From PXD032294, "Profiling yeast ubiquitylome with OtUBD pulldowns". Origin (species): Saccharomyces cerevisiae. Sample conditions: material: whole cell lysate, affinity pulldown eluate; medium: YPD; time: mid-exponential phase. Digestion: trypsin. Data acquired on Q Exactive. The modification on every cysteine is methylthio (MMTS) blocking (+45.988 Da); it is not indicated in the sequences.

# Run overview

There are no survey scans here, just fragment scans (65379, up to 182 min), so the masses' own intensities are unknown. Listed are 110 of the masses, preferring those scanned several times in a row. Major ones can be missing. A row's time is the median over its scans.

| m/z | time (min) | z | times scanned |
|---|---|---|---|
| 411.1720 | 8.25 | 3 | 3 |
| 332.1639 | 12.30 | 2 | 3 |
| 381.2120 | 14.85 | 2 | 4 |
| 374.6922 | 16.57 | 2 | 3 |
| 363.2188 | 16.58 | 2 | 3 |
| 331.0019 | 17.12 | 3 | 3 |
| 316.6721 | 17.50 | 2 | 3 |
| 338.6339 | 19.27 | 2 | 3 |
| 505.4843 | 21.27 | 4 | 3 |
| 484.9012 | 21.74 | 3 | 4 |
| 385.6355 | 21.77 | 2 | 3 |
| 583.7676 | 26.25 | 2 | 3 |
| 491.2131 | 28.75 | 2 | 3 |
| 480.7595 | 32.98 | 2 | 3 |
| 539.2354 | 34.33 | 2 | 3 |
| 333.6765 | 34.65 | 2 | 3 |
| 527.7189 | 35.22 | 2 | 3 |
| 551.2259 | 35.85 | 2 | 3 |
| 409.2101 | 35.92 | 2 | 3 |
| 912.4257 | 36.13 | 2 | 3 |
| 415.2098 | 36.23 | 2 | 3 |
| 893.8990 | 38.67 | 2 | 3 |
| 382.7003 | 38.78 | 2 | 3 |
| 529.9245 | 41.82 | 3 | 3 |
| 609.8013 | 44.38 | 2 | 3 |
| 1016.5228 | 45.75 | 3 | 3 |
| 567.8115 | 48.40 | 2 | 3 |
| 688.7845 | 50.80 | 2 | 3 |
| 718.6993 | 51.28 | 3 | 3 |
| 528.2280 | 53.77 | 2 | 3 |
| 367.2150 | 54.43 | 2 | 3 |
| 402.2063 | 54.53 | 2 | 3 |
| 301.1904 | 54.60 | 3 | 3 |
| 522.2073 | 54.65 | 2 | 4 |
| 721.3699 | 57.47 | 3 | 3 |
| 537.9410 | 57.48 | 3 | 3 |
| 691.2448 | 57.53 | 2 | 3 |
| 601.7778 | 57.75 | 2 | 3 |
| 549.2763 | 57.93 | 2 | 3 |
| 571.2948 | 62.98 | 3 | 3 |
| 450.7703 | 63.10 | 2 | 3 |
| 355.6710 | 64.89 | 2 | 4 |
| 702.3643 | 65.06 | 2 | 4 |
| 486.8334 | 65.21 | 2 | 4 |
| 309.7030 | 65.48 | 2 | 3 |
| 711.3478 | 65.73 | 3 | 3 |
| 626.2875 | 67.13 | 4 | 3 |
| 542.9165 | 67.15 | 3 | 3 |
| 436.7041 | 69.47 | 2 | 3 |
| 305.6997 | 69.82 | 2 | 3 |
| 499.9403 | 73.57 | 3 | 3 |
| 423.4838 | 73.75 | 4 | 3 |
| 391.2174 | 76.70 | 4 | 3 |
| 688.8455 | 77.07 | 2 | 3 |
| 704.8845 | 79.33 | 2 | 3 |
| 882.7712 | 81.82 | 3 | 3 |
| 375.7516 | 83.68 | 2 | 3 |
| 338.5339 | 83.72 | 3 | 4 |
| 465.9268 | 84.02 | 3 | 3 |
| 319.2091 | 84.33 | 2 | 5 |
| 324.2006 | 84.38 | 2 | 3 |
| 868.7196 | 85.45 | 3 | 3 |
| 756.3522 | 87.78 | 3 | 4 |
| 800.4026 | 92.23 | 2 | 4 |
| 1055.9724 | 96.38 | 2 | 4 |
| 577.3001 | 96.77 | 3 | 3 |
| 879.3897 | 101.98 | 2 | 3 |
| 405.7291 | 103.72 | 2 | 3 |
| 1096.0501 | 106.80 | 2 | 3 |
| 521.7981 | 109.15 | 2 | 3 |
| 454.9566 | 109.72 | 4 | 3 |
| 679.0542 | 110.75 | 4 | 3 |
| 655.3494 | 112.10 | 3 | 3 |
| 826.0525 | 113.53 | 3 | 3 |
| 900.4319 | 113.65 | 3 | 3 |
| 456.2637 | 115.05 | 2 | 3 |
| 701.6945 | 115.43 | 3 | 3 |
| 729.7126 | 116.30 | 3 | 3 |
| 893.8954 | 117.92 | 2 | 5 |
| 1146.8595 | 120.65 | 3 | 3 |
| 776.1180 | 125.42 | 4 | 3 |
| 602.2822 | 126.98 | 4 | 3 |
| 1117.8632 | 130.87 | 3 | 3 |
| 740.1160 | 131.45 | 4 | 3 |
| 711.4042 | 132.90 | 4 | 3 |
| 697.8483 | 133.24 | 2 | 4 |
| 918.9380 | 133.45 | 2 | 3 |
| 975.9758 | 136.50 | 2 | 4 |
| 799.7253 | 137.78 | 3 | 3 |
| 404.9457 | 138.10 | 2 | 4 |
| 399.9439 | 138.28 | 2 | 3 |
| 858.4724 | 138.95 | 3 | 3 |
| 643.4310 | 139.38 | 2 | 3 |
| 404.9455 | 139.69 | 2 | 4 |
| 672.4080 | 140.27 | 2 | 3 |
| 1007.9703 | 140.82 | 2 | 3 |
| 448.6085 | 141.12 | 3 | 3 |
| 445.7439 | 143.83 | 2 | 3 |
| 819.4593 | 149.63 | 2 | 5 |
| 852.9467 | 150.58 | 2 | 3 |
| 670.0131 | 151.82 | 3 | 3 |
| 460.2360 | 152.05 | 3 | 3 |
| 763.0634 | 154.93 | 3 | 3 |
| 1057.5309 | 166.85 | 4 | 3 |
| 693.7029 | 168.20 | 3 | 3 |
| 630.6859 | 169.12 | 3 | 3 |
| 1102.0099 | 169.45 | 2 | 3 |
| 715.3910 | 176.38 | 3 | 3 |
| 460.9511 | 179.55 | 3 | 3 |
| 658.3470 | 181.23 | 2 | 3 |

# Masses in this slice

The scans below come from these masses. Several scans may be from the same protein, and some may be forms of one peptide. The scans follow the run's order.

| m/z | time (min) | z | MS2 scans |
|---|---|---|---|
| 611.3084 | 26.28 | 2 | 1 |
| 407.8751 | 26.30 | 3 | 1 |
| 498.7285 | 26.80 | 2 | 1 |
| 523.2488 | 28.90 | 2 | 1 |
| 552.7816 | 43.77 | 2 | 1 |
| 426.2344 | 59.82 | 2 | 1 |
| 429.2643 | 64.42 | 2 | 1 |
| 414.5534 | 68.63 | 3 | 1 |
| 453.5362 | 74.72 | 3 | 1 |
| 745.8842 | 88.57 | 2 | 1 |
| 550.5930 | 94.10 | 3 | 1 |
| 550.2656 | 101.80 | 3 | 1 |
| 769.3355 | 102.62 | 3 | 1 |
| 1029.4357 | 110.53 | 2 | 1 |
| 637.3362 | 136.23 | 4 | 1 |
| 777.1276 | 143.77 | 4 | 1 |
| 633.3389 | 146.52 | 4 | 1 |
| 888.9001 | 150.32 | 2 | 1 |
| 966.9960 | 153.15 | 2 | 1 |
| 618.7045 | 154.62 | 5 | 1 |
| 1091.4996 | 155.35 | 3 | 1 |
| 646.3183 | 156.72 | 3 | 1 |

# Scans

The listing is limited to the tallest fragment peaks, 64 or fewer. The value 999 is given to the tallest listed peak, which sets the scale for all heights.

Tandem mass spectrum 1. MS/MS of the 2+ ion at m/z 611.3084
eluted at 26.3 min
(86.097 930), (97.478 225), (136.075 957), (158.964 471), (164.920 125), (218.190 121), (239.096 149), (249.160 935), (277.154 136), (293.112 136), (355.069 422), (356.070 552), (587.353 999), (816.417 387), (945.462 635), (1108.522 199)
Possible identities:
1) IYENDPNTKK: 90%
Source protein: Delta(7)-sterol 5(6)-desaturase ERG3 (ERG3, P32353)
Interpreted peaks: y5+ (587.353), Imm-Y (136.075), a2+ (249.160), Imm-L/I (86.097), y8+ (945.462), y7+ (816.417), y9+ (1108.522), int. YE (293.112), b2+ (277.154)

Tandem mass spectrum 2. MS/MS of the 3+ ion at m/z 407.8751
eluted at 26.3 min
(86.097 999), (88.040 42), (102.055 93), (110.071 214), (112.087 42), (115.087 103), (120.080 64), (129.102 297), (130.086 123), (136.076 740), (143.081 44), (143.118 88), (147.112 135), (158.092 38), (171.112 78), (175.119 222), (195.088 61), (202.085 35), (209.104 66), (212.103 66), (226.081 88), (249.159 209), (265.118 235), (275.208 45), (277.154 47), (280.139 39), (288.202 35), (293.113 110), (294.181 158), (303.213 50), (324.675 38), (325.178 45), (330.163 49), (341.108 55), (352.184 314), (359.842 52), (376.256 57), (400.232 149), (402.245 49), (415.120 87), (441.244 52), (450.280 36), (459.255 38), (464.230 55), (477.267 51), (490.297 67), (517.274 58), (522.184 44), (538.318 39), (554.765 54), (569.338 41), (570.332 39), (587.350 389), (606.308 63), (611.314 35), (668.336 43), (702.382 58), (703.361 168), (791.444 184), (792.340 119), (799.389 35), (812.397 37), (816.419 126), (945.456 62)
Same neutral mass as scan 1, in a different charge state and at about the same time. Shared peaks include scan 1's b2+, y5+, y7+ and y8+.
Possible identities:
1) IYENDPNTKK: 99%
Source protein: Delta(7)-sterol 5(6)-desaturase ERG3 (ERG3, P32353)
Interpreted peaks: Imm-L/I (86.097), Imm-Y (136.076), y5+ (587.350), y1-H2O+ (129.102), int. YE-CO (265.118), a2+ (249.159), y5++ (294.181), y1+ (147.112), y7+ (816.419), y1-NH3+ (130.086), int. YE (293.113), Imm-E (102.055), y4+ (490.297), int. PN (212.103), y8+ (945.456), y6+ (702.382), y3+ (376.256), y8-H2O++ (464.230), y9++ (554.765), int. PNTK (441.244), b2+ (277.154), y2+ (275.208), int. YEND (522.184), Imm-D (88.040), y5-H2O+ (569.338), y7-NH3+ (799.389)

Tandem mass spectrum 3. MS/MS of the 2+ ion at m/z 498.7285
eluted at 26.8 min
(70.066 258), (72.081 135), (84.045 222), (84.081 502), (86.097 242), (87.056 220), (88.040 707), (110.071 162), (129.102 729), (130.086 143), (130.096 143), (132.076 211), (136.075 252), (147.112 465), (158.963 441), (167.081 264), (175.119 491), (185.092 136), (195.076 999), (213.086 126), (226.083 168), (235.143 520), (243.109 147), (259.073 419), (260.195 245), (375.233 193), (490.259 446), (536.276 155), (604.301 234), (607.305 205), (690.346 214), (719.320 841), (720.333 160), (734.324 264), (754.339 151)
Possible identities:
1) NQM(+15.99)AM(+15.99)EIK: 99%
Source protein: Delta(7)-sterol 5(6)-desaturase ERG3 (ERG3, P32353)
Interpreted peaks: y1-H2O+ (129.102), Imm-K-NH3 (84.081), y1+ (147.112), y2+ (260.195), Imm-L/I (86.097), Imm-E-H2O (84.045), a1+ (87.056), y6-CH4SO+ (690.346), y5+ (607.305), b2-NH3+ (226.083), y4+ (536.276), y6+ (754.339), b2+ (243.109), y1-NH3+ (130.086)

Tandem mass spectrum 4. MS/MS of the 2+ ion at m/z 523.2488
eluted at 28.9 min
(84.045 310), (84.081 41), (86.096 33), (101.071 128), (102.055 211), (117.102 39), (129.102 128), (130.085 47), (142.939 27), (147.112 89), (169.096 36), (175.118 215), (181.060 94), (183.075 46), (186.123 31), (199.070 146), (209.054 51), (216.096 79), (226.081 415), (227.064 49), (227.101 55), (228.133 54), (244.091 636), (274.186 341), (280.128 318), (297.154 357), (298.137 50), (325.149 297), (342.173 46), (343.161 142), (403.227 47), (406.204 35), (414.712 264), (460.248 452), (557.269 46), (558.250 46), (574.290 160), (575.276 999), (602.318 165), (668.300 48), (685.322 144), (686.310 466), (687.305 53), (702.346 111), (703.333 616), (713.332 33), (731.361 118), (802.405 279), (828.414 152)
Possible identities:
1) ENVQN(+0.98)GEVR: 99%
Source protein: Inosine-5'-monophosphate dehydrogenase 4 (IMD4, P50094)
Interpreted peaks: y5+ (575.276), b2+ (244.091), y6+ (703.333), y6-NH3+ (686.310), y4+ (460.248), b2-H2O+ (226.081), y2+ (274.186), Imm-E-H2O (84.045), b3-H2O+ (325.149), y7+ (802.405), y1+ (175.118), a1+ (102.055), y6-H2O+ (685.322), b3+ (343.161), Imm-Q (101.071), a2+ (216.096), int. VQ (228.133), b2-NH3+ (227.064), y3+ (403.227), int. NVQ (342.173), y5-H2O+ (557.269), y5-NH3+ (558.250)

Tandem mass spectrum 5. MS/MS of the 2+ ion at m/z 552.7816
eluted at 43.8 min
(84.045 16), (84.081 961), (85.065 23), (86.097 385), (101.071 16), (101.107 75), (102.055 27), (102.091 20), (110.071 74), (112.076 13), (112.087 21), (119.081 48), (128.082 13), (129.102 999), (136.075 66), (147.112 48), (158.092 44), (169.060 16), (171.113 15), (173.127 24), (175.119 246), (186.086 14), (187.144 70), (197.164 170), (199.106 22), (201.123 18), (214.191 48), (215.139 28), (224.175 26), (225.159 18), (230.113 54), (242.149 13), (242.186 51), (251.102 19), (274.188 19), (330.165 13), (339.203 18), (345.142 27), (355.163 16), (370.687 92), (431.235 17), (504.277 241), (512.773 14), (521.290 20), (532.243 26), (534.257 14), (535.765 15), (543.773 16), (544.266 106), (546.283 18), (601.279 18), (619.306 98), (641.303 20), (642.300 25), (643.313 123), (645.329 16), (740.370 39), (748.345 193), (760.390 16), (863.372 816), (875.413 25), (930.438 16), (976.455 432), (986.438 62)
Possible identities:
1) KIDEDSLER: 99%
Source protein: Coatomer subunit beta (SEC26, P41810)
Interpreted peaks: Imm-K-NH3 (84.081), y7+ (863.372), y8+ (976.455), Imm-L/I (86.097), y1+ (175.119), y4+ (504.277), y6+ (748.345), parent-NH3++ (544.266), y5+ (619.306), a1+ (101.107), b2+ (242.186), a2+ (214.191), y1-NH3+ (158.092), Imm-E (102.055), b2-H2O+ (224.175), int. SL-CO (173.127), Imm-R-NH3 (112.087), int. SL (201.123), b3-H2O+ (339.203), b2-NH3+ (225.159), b5+ (601.279), b8+ (930.438), Imm-E-H2O (84.045), parent-H2O++ (543.773), int. SLE (330.165)

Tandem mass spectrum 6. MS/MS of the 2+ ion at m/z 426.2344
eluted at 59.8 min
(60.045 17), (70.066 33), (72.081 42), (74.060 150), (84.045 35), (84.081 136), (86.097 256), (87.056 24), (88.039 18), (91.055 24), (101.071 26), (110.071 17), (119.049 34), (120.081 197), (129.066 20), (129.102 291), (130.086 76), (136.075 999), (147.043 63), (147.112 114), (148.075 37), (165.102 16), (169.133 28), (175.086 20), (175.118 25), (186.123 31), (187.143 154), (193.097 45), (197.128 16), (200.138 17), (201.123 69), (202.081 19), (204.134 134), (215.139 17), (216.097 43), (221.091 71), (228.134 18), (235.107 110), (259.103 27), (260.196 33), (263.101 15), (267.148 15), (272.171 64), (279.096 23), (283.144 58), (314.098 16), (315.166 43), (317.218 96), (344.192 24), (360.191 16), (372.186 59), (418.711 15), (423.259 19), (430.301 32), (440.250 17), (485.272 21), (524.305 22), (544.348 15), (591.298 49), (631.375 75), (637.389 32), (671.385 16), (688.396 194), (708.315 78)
Possible identities:
1) YGSNLLGK: 99%
Source protein: ADP-ribose 1''-phosphate phosphatase (POA1, P38218)
Interpreted peaks: Imm-Y (136.075), y1-H2O+ (129.102), Imm-L/I (86.097), y7+ (688.396), Imm-K-NH3 (84.081), y2+ (204.134), y1+ (147.112), y3+ (317.218), y1-NH3+ (130.086), y6+ (631.375), b2+ (221.091), int. GSNL (372.186), a2+ (193.097), int. SNL (315.166), y4+ (430.301), y2-H2O+ (186.123), int. GSN (259.103), Imm-N (87.056), int. SN (202.081), int. NL (228.134), Imm-S (60.045), int. NL-CO (200.138), y5+ (544.348)

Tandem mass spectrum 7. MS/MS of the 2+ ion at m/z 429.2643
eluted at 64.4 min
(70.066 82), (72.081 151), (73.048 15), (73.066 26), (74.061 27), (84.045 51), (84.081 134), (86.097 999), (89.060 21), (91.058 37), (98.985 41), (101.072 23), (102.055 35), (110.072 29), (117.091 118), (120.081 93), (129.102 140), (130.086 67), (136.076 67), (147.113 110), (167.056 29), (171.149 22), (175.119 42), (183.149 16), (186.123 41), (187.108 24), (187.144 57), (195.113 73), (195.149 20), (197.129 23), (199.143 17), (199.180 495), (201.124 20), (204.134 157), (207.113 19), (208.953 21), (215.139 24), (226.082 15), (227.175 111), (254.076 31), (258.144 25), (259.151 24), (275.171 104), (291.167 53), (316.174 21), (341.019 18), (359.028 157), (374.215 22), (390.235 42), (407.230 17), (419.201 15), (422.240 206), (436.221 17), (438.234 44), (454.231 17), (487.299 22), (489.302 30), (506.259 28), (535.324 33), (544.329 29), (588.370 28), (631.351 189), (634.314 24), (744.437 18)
Possible identities:
1) LLSGLAQR: 85%
Source protein: Condensin complex subunit 2 (BRN1, P38170)
Interpreted peaks: Imm-L/I (86.097), a2+ (199.180), y6+ (631.351), b2+ (227.175), Imm-Q-NH3 (84.045), y1+ (175.119), int. LSG (258.144), Imm-Q (101.072), y3+ (374.215), y4+ (487.299), int. LS (201.124), y7+ (744.437)

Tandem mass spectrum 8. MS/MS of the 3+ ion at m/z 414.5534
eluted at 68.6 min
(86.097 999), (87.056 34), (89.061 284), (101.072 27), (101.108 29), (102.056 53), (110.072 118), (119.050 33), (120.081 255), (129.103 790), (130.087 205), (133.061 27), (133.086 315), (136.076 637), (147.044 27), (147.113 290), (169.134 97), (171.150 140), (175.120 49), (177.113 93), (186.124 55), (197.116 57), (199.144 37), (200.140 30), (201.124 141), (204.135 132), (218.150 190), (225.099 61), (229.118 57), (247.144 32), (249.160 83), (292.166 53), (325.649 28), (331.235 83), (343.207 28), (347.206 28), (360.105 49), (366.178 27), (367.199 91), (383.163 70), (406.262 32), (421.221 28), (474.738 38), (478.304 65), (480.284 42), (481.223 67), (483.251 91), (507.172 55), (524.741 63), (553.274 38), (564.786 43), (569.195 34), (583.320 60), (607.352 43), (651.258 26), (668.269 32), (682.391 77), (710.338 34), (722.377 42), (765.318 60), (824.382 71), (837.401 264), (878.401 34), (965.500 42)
Possible identities:
1) IYKDDEFLAK: 99%
Source protein: Adenylyltransferase and sulfurtransferase UBA4 (UBA4, P38820)
Interpreted peaks: Imm-L/I (86.097), y1-H2O+ (129.103), Imm-Y (136.076), y1+ (147.113), y7+ (837.401), Imm-F (120.081), y1-NH3+ (130.087), y2+ (218.150), y2-NH3+ (201.124), y8++ (483.251), a2+ (249.160), y3+ (331.235), y4+ (478.304), int. DDEF (507.172), int. YK (292.166), Imm-E (102.056), int. DDE (360.105), y9++ (564.786), y5+ (607.352), y6+ (722.377), y8+ (965.500), y8-NH3++ (474.738), y2-H2O+ (200.140), Imm-K (101.108)

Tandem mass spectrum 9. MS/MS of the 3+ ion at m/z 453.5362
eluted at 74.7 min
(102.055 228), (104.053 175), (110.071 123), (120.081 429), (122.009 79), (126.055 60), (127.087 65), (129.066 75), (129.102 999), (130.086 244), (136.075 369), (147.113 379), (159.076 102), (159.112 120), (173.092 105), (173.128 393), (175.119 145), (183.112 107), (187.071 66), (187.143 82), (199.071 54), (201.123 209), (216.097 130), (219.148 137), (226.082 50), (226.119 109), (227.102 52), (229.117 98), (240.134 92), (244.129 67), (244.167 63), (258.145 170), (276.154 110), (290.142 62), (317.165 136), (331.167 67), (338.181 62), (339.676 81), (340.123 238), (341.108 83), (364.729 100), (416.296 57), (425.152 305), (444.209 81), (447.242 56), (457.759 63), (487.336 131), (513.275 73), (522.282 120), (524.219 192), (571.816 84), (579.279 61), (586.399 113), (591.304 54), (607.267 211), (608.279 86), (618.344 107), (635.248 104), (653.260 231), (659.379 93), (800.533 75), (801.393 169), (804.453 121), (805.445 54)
Possible identities:
1) AEKDYVEVCEK: 99%
Source protein: ADP-ribose 1''-phosphate phosphatase (POA1, P38218)
Interpreted peaks: y1-H2O+ (129.102), y1+ (147.113), Imm-Y (136.075), y3+ (425.152), y1-NH3+ (130.086), y5+ (653.260), Imm-E (102.055), b5+ (607.267), y4+ (524.219), y2-H2O+ (258.145), y2+ (276.154), a2+ (173.092), y5-H2O+ (635.248), b4+ (444.209), a5+ (579.279)

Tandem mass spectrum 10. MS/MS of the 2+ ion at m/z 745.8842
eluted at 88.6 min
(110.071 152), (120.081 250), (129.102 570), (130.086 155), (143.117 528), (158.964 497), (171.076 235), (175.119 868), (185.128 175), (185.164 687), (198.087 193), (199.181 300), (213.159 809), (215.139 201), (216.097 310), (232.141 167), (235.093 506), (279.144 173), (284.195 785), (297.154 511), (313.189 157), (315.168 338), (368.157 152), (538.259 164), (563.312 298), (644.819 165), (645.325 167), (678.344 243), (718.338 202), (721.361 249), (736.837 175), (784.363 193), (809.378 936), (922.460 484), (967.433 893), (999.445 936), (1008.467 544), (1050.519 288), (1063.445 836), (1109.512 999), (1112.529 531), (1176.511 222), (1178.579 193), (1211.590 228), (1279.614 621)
Possible identities:
1) ALQQQIMDSTTVR: 99%
Source protein: 1-acylglycerol-3-phosphate O-acyltransferase ICT1 (ICT1, Q12385)
Interpreted peaks: y7+ (809.378), y1+ (175.119), y8+ (922.460), y5+ (563.312), y9+ (1050.519), y6+ (678.344), y10+ (1178.579), b2+ (185.128), y11-H2O++ isotope (645.325), y11-H2O++ (644.819), b3+ (313.189)

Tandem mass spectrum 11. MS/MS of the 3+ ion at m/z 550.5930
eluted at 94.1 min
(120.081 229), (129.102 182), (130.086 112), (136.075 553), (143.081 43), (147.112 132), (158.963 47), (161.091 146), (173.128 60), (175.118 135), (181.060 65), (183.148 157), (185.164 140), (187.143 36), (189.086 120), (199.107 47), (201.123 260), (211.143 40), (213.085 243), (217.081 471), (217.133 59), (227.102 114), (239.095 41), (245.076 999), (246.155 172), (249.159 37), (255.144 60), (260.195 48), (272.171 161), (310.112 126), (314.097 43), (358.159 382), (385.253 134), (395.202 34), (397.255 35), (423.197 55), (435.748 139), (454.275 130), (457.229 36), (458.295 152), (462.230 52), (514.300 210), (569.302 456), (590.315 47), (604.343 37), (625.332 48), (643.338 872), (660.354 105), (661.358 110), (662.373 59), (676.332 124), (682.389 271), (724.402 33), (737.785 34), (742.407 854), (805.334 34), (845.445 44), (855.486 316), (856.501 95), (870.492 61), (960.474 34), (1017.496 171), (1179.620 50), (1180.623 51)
Possible identities:
1) TSEDSIGDYLN(+0.98)GHIK: 99%
Source protein: ADP-ribose 1''-phosphate phosphatase (POA1, P38218)
Interpreted peaks: Imm-Y (136.075), y5+ (569.302), y6+ (682.389), y1-H2O+ (129.102), y9+ (1017.496), a2+ (161.091), y1+ (147.112), y4+ (454.275), int. N(+0.98)GH (310.112), b2+ (189.086), y1-NH3+ (130.086), int. LN(+0.98)GH (423.197), y2+ (260.195), y7+ (845.445), y3+ (397.255), y8+ (960.474)

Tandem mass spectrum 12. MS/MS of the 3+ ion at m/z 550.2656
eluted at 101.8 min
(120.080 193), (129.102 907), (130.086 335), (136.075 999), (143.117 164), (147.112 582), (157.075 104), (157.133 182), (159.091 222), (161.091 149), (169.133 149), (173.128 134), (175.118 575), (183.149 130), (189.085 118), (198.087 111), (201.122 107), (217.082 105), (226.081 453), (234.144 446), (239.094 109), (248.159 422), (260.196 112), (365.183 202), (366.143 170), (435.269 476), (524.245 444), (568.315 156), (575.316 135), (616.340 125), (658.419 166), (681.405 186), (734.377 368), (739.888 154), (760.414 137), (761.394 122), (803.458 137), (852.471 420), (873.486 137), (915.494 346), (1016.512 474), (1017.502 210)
Against scan 11, the neutral mass is about 0.98 Da lighter. Recurring here: scan 11's b2+, y1+ and y2+. Shifted by that mass: that scan's y5+ to 568.315, y6+ to 681.405, y9+ to 1016.512.
Possible identities:
1) TSEDSIGDYLNGHIK: 90%
Source protein: ADP-ribose 1''-phosphate phosphatase (POA1, P38218)
Interpreted peaks: Imm-Y (136.075), y1-H2O+ (129.102), y1+ (147.112), y9+ (1016.512), y1-NH3+ (130.086), y6+ (681.405), y5+ (568.315), a2+ (161.091), b2+ (189.085), y2+ (260.196)

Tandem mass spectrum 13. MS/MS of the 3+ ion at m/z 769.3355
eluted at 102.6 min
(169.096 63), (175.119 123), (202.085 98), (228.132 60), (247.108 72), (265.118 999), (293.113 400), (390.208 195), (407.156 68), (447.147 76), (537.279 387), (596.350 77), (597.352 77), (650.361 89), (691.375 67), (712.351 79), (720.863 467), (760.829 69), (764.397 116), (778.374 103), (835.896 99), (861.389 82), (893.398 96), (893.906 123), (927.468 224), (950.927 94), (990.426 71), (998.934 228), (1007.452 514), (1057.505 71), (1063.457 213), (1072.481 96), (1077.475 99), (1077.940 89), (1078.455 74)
Possible identities:
1) YENNDDDERVEYNLFTNR: 99%
Source protein: Condensin complex subunit 2 (BRN1, P38170)
Interpreted peaks: a2+ (265.118), y16++ (1007.452), y11++ (720.863), b2+ (293.113), y4+ (537.279), y16-NH3++ (998.934), y7+ (927.468), y17-NH3++ (1063.457), y3+ (390.208), y1+ (175.119), y14++ isotope (893.906), y6+ (764.397), y12++ (778.374), y13++ (835.896), y14++ (893.398), y5+ (650.361), y11-NH3++ (712.351), b3+ (407.156), int. NL (228.132)

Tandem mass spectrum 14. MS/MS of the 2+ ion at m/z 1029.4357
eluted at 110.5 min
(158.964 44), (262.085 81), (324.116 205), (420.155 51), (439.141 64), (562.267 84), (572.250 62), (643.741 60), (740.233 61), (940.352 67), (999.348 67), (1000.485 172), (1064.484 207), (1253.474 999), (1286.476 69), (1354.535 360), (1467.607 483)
Possible identities:
1) GTNM(+15.99)GILTPSESLGEDDCR selected as M+1: 90%
Source protein: Coatomer subunit beta (SEC26, P41810)
Interpreted peaks: y11+ (1253.474), y13+ (1467.607), y12+ (1354.535), y2+ (324.116), int. NM(+15.99) (262.085), y8+ (940.352), y3+ (439.141), b6-H2O+ (572.250), y6+ (740.233), b4+ (420.155)

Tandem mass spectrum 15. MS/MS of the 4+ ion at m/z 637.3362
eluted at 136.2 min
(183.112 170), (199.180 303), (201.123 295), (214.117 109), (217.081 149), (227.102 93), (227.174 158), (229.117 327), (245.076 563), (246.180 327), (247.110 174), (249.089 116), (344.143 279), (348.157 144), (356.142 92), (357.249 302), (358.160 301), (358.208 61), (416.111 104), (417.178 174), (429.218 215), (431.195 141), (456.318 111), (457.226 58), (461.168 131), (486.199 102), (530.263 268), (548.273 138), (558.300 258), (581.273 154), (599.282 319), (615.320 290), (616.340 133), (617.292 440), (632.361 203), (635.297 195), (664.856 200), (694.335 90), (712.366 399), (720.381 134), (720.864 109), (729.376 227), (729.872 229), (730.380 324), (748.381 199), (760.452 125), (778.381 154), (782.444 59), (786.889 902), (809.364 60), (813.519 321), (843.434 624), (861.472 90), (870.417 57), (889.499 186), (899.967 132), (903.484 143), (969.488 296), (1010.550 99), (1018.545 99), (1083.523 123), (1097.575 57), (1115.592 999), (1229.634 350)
Possible identities:
1) VM(+15.99)TSISILLDEVNPEEKKEEVK: 99%
Source protein: Coatomer subunit beta (SEC26, P41810)
Interpreted peaks: y9+ (1115.592), y13++ (786.889), y14++ (843.434), int. DE (245.076), b6-H2O+ (617.292), y10+ (1229.634), int. LD (229.117), y2+ (246.180), b7-H2O+ (730.380), int. IL-CO (199.180), int. LDE (358.160), int. SI (201.123), y10++ (615.320), int. DEV (344.143), b5-H2O+ (530.263), y9++ (558.300), y12++ isotope (729.872), y12++ (729.376), y5+ (632.361), y11++ (664.856), b7+ (748.381), b6+ (635.297), y7+ (889.499), b2+ (247.110), b4-H2O+ (417.178), b2-CH4SO+ (183.112), int. IL (227.174), y13-NH3++ (778.381), int. DE-CO (217.081), b3+ (348.157), b5+ (548.273), y15++ (899.967), y6+ (760.452), int. M(+15.99)T (249.089), y12-NH3++ (720.864), int. VN (214.117), y8+ (1018.545), int. PE (227.102), int. PEE (356.142), b8+ (861.472), int. LDEV (457.226), y9-H2O+ (1097.575)

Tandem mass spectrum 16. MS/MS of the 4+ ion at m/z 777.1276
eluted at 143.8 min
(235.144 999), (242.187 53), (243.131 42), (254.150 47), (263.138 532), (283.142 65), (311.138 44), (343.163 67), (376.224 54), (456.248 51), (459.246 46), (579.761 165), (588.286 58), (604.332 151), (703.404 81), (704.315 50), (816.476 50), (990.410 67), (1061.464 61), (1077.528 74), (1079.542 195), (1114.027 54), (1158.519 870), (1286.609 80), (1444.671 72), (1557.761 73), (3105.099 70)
Possible identities:
1) YVILNDVHVDIM(+15.99)DYIKPATADDEHFR: 90%
Source protein: Coatomer subunit beta (SEC26, P41810)
Interpreted peaks: a2+ (235.144), y10+ (1158.519), b2+ (263.138), y10++ (579.761), y11+ (1286.609), y8+ (990.410), int. LND (343.163), y9+ (1061.464), y4+ (588.286), b3+ (376.224), int. IK (242.187), y3+ (459.246)

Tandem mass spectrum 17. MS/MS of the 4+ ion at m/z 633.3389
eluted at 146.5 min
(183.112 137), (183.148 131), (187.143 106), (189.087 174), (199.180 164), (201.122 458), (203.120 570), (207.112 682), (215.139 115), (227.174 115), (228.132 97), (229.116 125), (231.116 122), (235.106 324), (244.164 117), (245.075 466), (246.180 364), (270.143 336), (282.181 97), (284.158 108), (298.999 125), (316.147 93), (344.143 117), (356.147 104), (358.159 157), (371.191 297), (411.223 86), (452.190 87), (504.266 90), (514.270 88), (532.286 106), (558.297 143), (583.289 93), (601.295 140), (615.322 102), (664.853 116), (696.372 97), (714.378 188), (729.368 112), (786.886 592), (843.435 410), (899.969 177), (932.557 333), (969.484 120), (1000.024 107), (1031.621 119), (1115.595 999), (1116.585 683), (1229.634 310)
Relative to scan 15, this peptide measures about 15.99 Da lighter. Shared peaks include scan 15's y9++, y10+, y10++, y11++, y12++, y13++, y14++ and y15++. Shifted by that mass: that scan's b2+ to 231.116, b5+ to 532.286.
Possible identities:
1) VMTSISILLDEVNPEEKKEEVK: 99%
Source protein: Coatomer subunit beta (SEC26, P41810)
Interpreted peaks: y9+ (1115.595), y13++ (786.886), a2+ (203.120), int. DE (245.075), int. SI (201.122), y14++ (843.435), y2+ (246.180), y10+ (1229.634), b7-H2O+ (714.378), y15++ (899.969), int. TS (189.087), int. IL-CO (199.180), int. LDE (358.159), y9++ (558.297), b6-H2O+ (601.295), int. SI-H2O (183.112), int. LD (229.116), b2+ (231.116), int. DEV (344.143), y11++ (664.853), int. IL (227.174), y12++ (729.368), y17++ (1000.024), b5+ (532.286), int. PEE (356.147), y10++ (615.322), y4+ (504.266), b5-H2O+ (514.270)

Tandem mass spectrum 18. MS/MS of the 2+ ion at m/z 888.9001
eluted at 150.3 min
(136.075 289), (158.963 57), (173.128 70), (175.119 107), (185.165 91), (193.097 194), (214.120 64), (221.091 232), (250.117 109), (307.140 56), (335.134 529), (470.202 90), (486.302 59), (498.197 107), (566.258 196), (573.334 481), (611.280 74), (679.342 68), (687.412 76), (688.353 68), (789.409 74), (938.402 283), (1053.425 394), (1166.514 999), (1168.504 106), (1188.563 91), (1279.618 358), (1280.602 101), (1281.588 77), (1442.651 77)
Possible identities:
1) GYNYILDCTDSPLTR: 99%
Source protein: Adenylyltransferase and sulfurtransferase UBA4 (UBA4, P38820)
Interpreted peaks: y10+ (1166.514), b3+ (335.134), y5+ (573.334), y9+ (1053.425), Imm-Y (136.075), y8+ (938.402), b2+ (221.091), a2+ (193.097), b4+ (498.197), y1+ (175.119), a4+ (470.202), y12+ (1442.651), b5+ (611.280), y7+ (789.409), y6+ (688.353), y4+ (486.302), a3+ (307.140)

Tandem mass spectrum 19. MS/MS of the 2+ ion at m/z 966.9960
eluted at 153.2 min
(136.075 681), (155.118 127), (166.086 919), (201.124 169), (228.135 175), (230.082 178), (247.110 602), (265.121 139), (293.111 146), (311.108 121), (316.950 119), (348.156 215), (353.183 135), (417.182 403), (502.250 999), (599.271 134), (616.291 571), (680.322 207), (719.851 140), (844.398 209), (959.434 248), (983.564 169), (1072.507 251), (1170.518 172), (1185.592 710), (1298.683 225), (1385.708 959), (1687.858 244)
Relative to scan 15, the neutral mass is about 613.34 Da lighter. The peaks in common include scan 15's b2+ and b3+. Shifted by that mass: that scan's y9+ to 502.250 (y4+ here), y10+ to 616.291 (y5+ here).
Possible identities:
1) VM(+15.99)TSISILLDEVNPEEK: 99%
Source protein: Coatomer subunit beta (SEC26, P41810)
Interpreted peaks: y4+ (502.250), y12+ (1385.708), y10+ (1185.592), b2+ (247.110), y5+ (616.291), b4-H2O+ (417.182), y9+ (1072.507), y8+ (959.434), y11+ (1298.683), b3+ (348.156), y7+ (844.398), int. SI (201.124), y5-NH3+ (599.271)

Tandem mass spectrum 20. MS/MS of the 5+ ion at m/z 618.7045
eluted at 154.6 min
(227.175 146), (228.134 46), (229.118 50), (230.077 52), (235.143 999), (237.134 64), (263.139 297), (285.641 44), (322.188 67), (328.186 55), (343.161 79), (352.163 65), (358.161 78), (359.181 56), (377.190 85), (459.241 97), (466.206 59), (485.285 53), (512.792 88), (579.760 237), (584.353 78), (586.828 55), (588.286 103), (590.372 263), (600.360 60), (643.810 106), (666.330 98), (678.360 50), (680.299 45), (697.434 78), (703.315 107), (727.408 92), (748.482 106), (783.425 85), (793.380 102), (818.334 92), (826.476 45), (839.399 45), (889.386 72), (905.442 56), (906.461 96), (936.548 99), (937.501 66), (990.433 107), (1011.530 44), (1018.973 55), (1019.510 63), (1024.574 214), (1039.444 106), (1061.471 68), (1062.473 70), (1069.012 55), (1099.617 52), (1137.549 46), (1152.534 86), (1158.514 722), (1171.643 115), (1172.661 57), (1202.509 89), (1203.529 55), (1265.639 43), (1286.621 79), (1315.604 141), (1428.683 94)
Relative to scan 16, this peptide measures about 16.00 Da lighter. Recurring here: scan 16's b2+, y3+, y4+, y8+, y9+, y10+, y10++ and y11+.
Possible identities:
1) YVILNDVHVDIMDYIKPATADDEHFR: 99%
Source protein: Coatomer subunit beta (SEC26, P41810)
Interpreted peaks: a2+ (235.143), y10+ (1158.514), b2+ (263.139), y10++ (579.760), int. IL (227.175), y8+ (990.433), y5+ (703.315), y11++ (643.810), y4+ (588.286), y3+ (459.241), y6+ (818.334), y5-H2O++ (343.161), y11+ (1286.621), y7+ (889.386), y9+ isotope (1062.473), y9+ (1061.471), y2+ (322.188), y5++ (352.163), int. VH (237.134), int. NDVH (466.206), y23+++ (905.442), y17++ (1018.973), int. VDI (328.186), int. ND (230.077), int. DI (229.118), int. LN (228.134), y14++ (839.399), y4-H2O++ (285.641)

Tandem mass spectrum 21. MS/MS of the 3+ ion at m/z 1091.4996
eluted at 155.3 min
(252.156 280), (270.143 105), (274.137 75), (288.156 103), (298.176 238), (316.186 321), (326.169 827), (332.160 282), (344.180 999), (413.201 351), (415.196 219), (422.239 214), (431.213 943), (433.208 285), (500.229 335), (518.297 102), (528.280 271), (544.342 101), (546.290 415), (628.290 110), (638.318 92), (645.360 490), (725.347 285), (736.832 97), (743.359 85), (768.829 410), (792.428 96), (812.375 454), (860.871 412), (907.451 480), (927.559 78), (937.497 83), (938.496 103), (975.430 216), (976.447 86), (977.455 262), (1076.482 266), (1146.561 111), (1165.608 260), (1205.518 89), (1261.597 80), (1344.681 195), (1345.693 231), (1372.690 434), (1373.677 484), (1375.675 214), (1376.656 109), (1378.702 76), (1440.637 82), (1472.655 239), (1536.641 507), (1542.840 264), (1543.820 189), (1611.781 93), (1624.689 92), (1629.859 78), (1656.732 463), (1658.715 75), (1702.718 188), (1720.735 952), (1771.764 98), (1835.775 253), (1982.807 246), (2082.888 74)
Possible identities:
1) (+42.01)-TSLSSQPAYTLVFDPSPSM(+15.99)ETYSSTDFQK: 99%
Source protein: Coatomer subunit beta (SEC26, P41810)
Interpreted peaks: b3+ (344.180), y15+ (1720.735), b4+ (431.213), b3-H2O+ (326.169), y13+ (1536.641), int. PAYTLV (645.360), y15-CH4SO+ (1656.732), y7+ (812.375), int. PAYTL (546.290), y15++ (860.871), y13++ (768.829), b4-H2O+ (413.201), b5-H2O+ (500.229), a3+ (316.186), y6+ (725.347), int. PAYT (433.208), int. PAY (332.160), y9+ (1076.482), b9+ (977.455), y16+ (1835.775), y17+ (1982.807), y13-CH4SO+ (1472.655), y8+ (975.430), y3+ (422.239), y15-H2O+ (1702.718), b6-H2O+ (628.290), int. SLS-H2O (270.143), int. SLS (288.156), y16-CH4SO+ (1771.764), y13-CH4SO++ (736.832), y5+ (638.318), y10+ (1205.518), b7+ (743.359)

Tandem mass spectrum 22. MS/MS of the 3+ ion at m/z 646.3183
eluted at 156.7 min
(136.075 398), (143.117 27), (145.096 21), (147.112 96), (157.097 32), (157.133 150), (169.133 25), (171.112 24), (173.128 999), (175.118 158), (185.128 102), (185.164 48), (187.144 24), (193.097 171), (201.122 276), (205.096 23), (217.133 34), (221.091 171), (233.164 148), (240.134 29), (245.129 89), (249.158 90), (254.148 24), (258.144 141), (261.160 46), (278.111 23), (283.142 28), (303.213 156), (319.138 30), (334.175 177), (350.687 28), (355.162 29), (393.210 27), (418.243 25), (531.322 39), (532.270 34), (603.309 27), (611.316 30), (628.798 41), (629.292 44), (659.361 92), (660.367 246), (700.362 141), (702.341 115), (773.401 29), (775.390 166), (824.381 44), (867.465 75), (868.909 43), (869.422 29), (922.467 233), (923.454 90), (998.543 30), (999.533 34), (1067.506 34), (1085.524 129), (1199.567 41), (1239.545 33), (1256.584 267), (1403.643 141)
Possible identities:
1) SLGYLFGNYFDELDRK: 99%
Source protein: Very long-chain fatty acid transport protein (FAT1, P38225)
Interpreted peaks: a2+ (173.128), Imm-Y (136.075), b2+ (201.122), y10+ (1256.584), y5+ (660.367), y7+ (922.467), int. LGY (334.175), int. GY (221.091), int. GY-CO (193.097), y6+ (775.390), y2+ (303.213), int. LF-CO (233.164), y11+ (1403.643), b3+ (258.144), y8+ (1085.524), y1+ (147.112), int. LF (261.160), y14++ (868.909), y9+ (1199.567), y10++ (628.798), y4+ (531.322), y8-H2O+ (1067.506), y10-NH3+ (1239.545), int. FGN (319.138), b3-H2O+ (240.134), int. LG-CO (143.117), y3+ (418.243), int. LG (171.112), int. FG (205.096), int. NY (278.111)

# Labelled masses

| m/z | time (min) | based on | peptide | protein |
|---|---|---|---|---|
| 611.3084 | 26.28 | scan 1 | IYENDPNTKK | ERG3 |
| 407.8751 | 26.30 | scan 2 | IYENDPNTKK | ERG3 |
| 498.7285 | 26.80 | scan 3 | NQM(+15.99)AM(+15.99)EIK | ERG3 |
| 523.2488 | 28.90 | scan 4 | ENVQN(+0.98)GEVR | IMD4 |
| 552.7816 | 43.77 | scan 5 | KIDEDSLER | SEC26 |
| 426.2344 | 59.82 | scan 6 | YGSNLLGK | POA1 |
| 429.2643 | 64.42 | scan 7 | LLSGLAQR | BRN1 |
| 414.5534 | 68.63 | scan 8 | IYKDDEFLAK | UBA4 |
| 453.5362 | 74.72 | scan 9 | AEKDYVEVCEK | POA1 |
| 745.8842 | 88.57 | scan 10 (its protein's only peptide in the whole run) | ALQQQIMDSTTVR | ICT1 (rests on one peptide) |
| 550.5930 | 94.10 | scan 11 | TSEDSIGDYLN(+0.98)GHIK | POA1 |
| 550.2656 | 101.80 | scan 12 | TSEDSIGDYLNGHIK | POA1 |
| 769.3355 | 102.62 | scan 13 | YENNDDDERVEYNLFTNR | BRN1 |
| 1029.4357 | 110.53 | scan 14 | GTNM(+15.99)GILTPSESLGEDDCR selected as M+1 | SEC26 |
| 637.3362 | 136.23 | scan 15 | VM(+15.99)TSISILLDEVNPEEKKEEVK | SEC26 |
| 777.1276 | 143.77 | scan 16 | YVILNDVHVDIM(+15.99)DYIKPATADDEHFR | SEC26 |
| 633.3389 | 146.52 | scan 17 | VMTSISILLDEVNPEEKKEEVK | SEC26 |
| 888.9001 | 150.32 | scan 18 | GYNYILDCTDSPLTR | UBA4 |
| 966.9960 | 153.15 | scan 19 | VM(+15.99)TSISILLDEVNPEEK | SEC26 |
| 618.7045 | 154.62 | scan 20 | YVILNDVHVDIMDYIKPATADDEHFR | SEC26 |
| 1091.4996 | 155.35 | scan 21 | (+42.01)-TSLSSQPAYTLVFDPSPSM(+15.99)ETYSSTDFQK | SEC26 |
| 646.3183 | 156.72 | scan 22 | SLGYLFGNYFDELDRK | FAT1 |

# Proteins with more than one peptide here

- Scans 1, 2 and 3: 2 peptides of Delta(7)-sterol 5(6)-desaturase ERG3 (ERG3, P32353). These scans cover residues 133-140 and 354-363 of its 365 residues.
- Scans 5, 14, 15, 16, 17, 19, 20 and 21: 6 peptides of Coatomer subunit beta (SEC26, P41810). These scans cover residues 2-30, 614-644, 832-857 and 888-906 of its 973 residues.
- Scans 6, 9, 11 and 12: 3 peptides of ADP-ribose 1''-phosphate phosphatase (POA1, P38218). These scans cover residues 46-64 and 120-134 of its 177 residues.
- Scans 7 and 13: 2 peptides of Condensin complex subunit 2 (BRN1, P38170). These scans cover residues 7-24 and 100-107 of its 754 residues.
- Scans 8 and 18: 2 peptides of Adenylyltransferase and sulfurtransferase UBA4 (UBA4, P38820). These scans cover residues 157-171 and 333-342 of its 440 residues.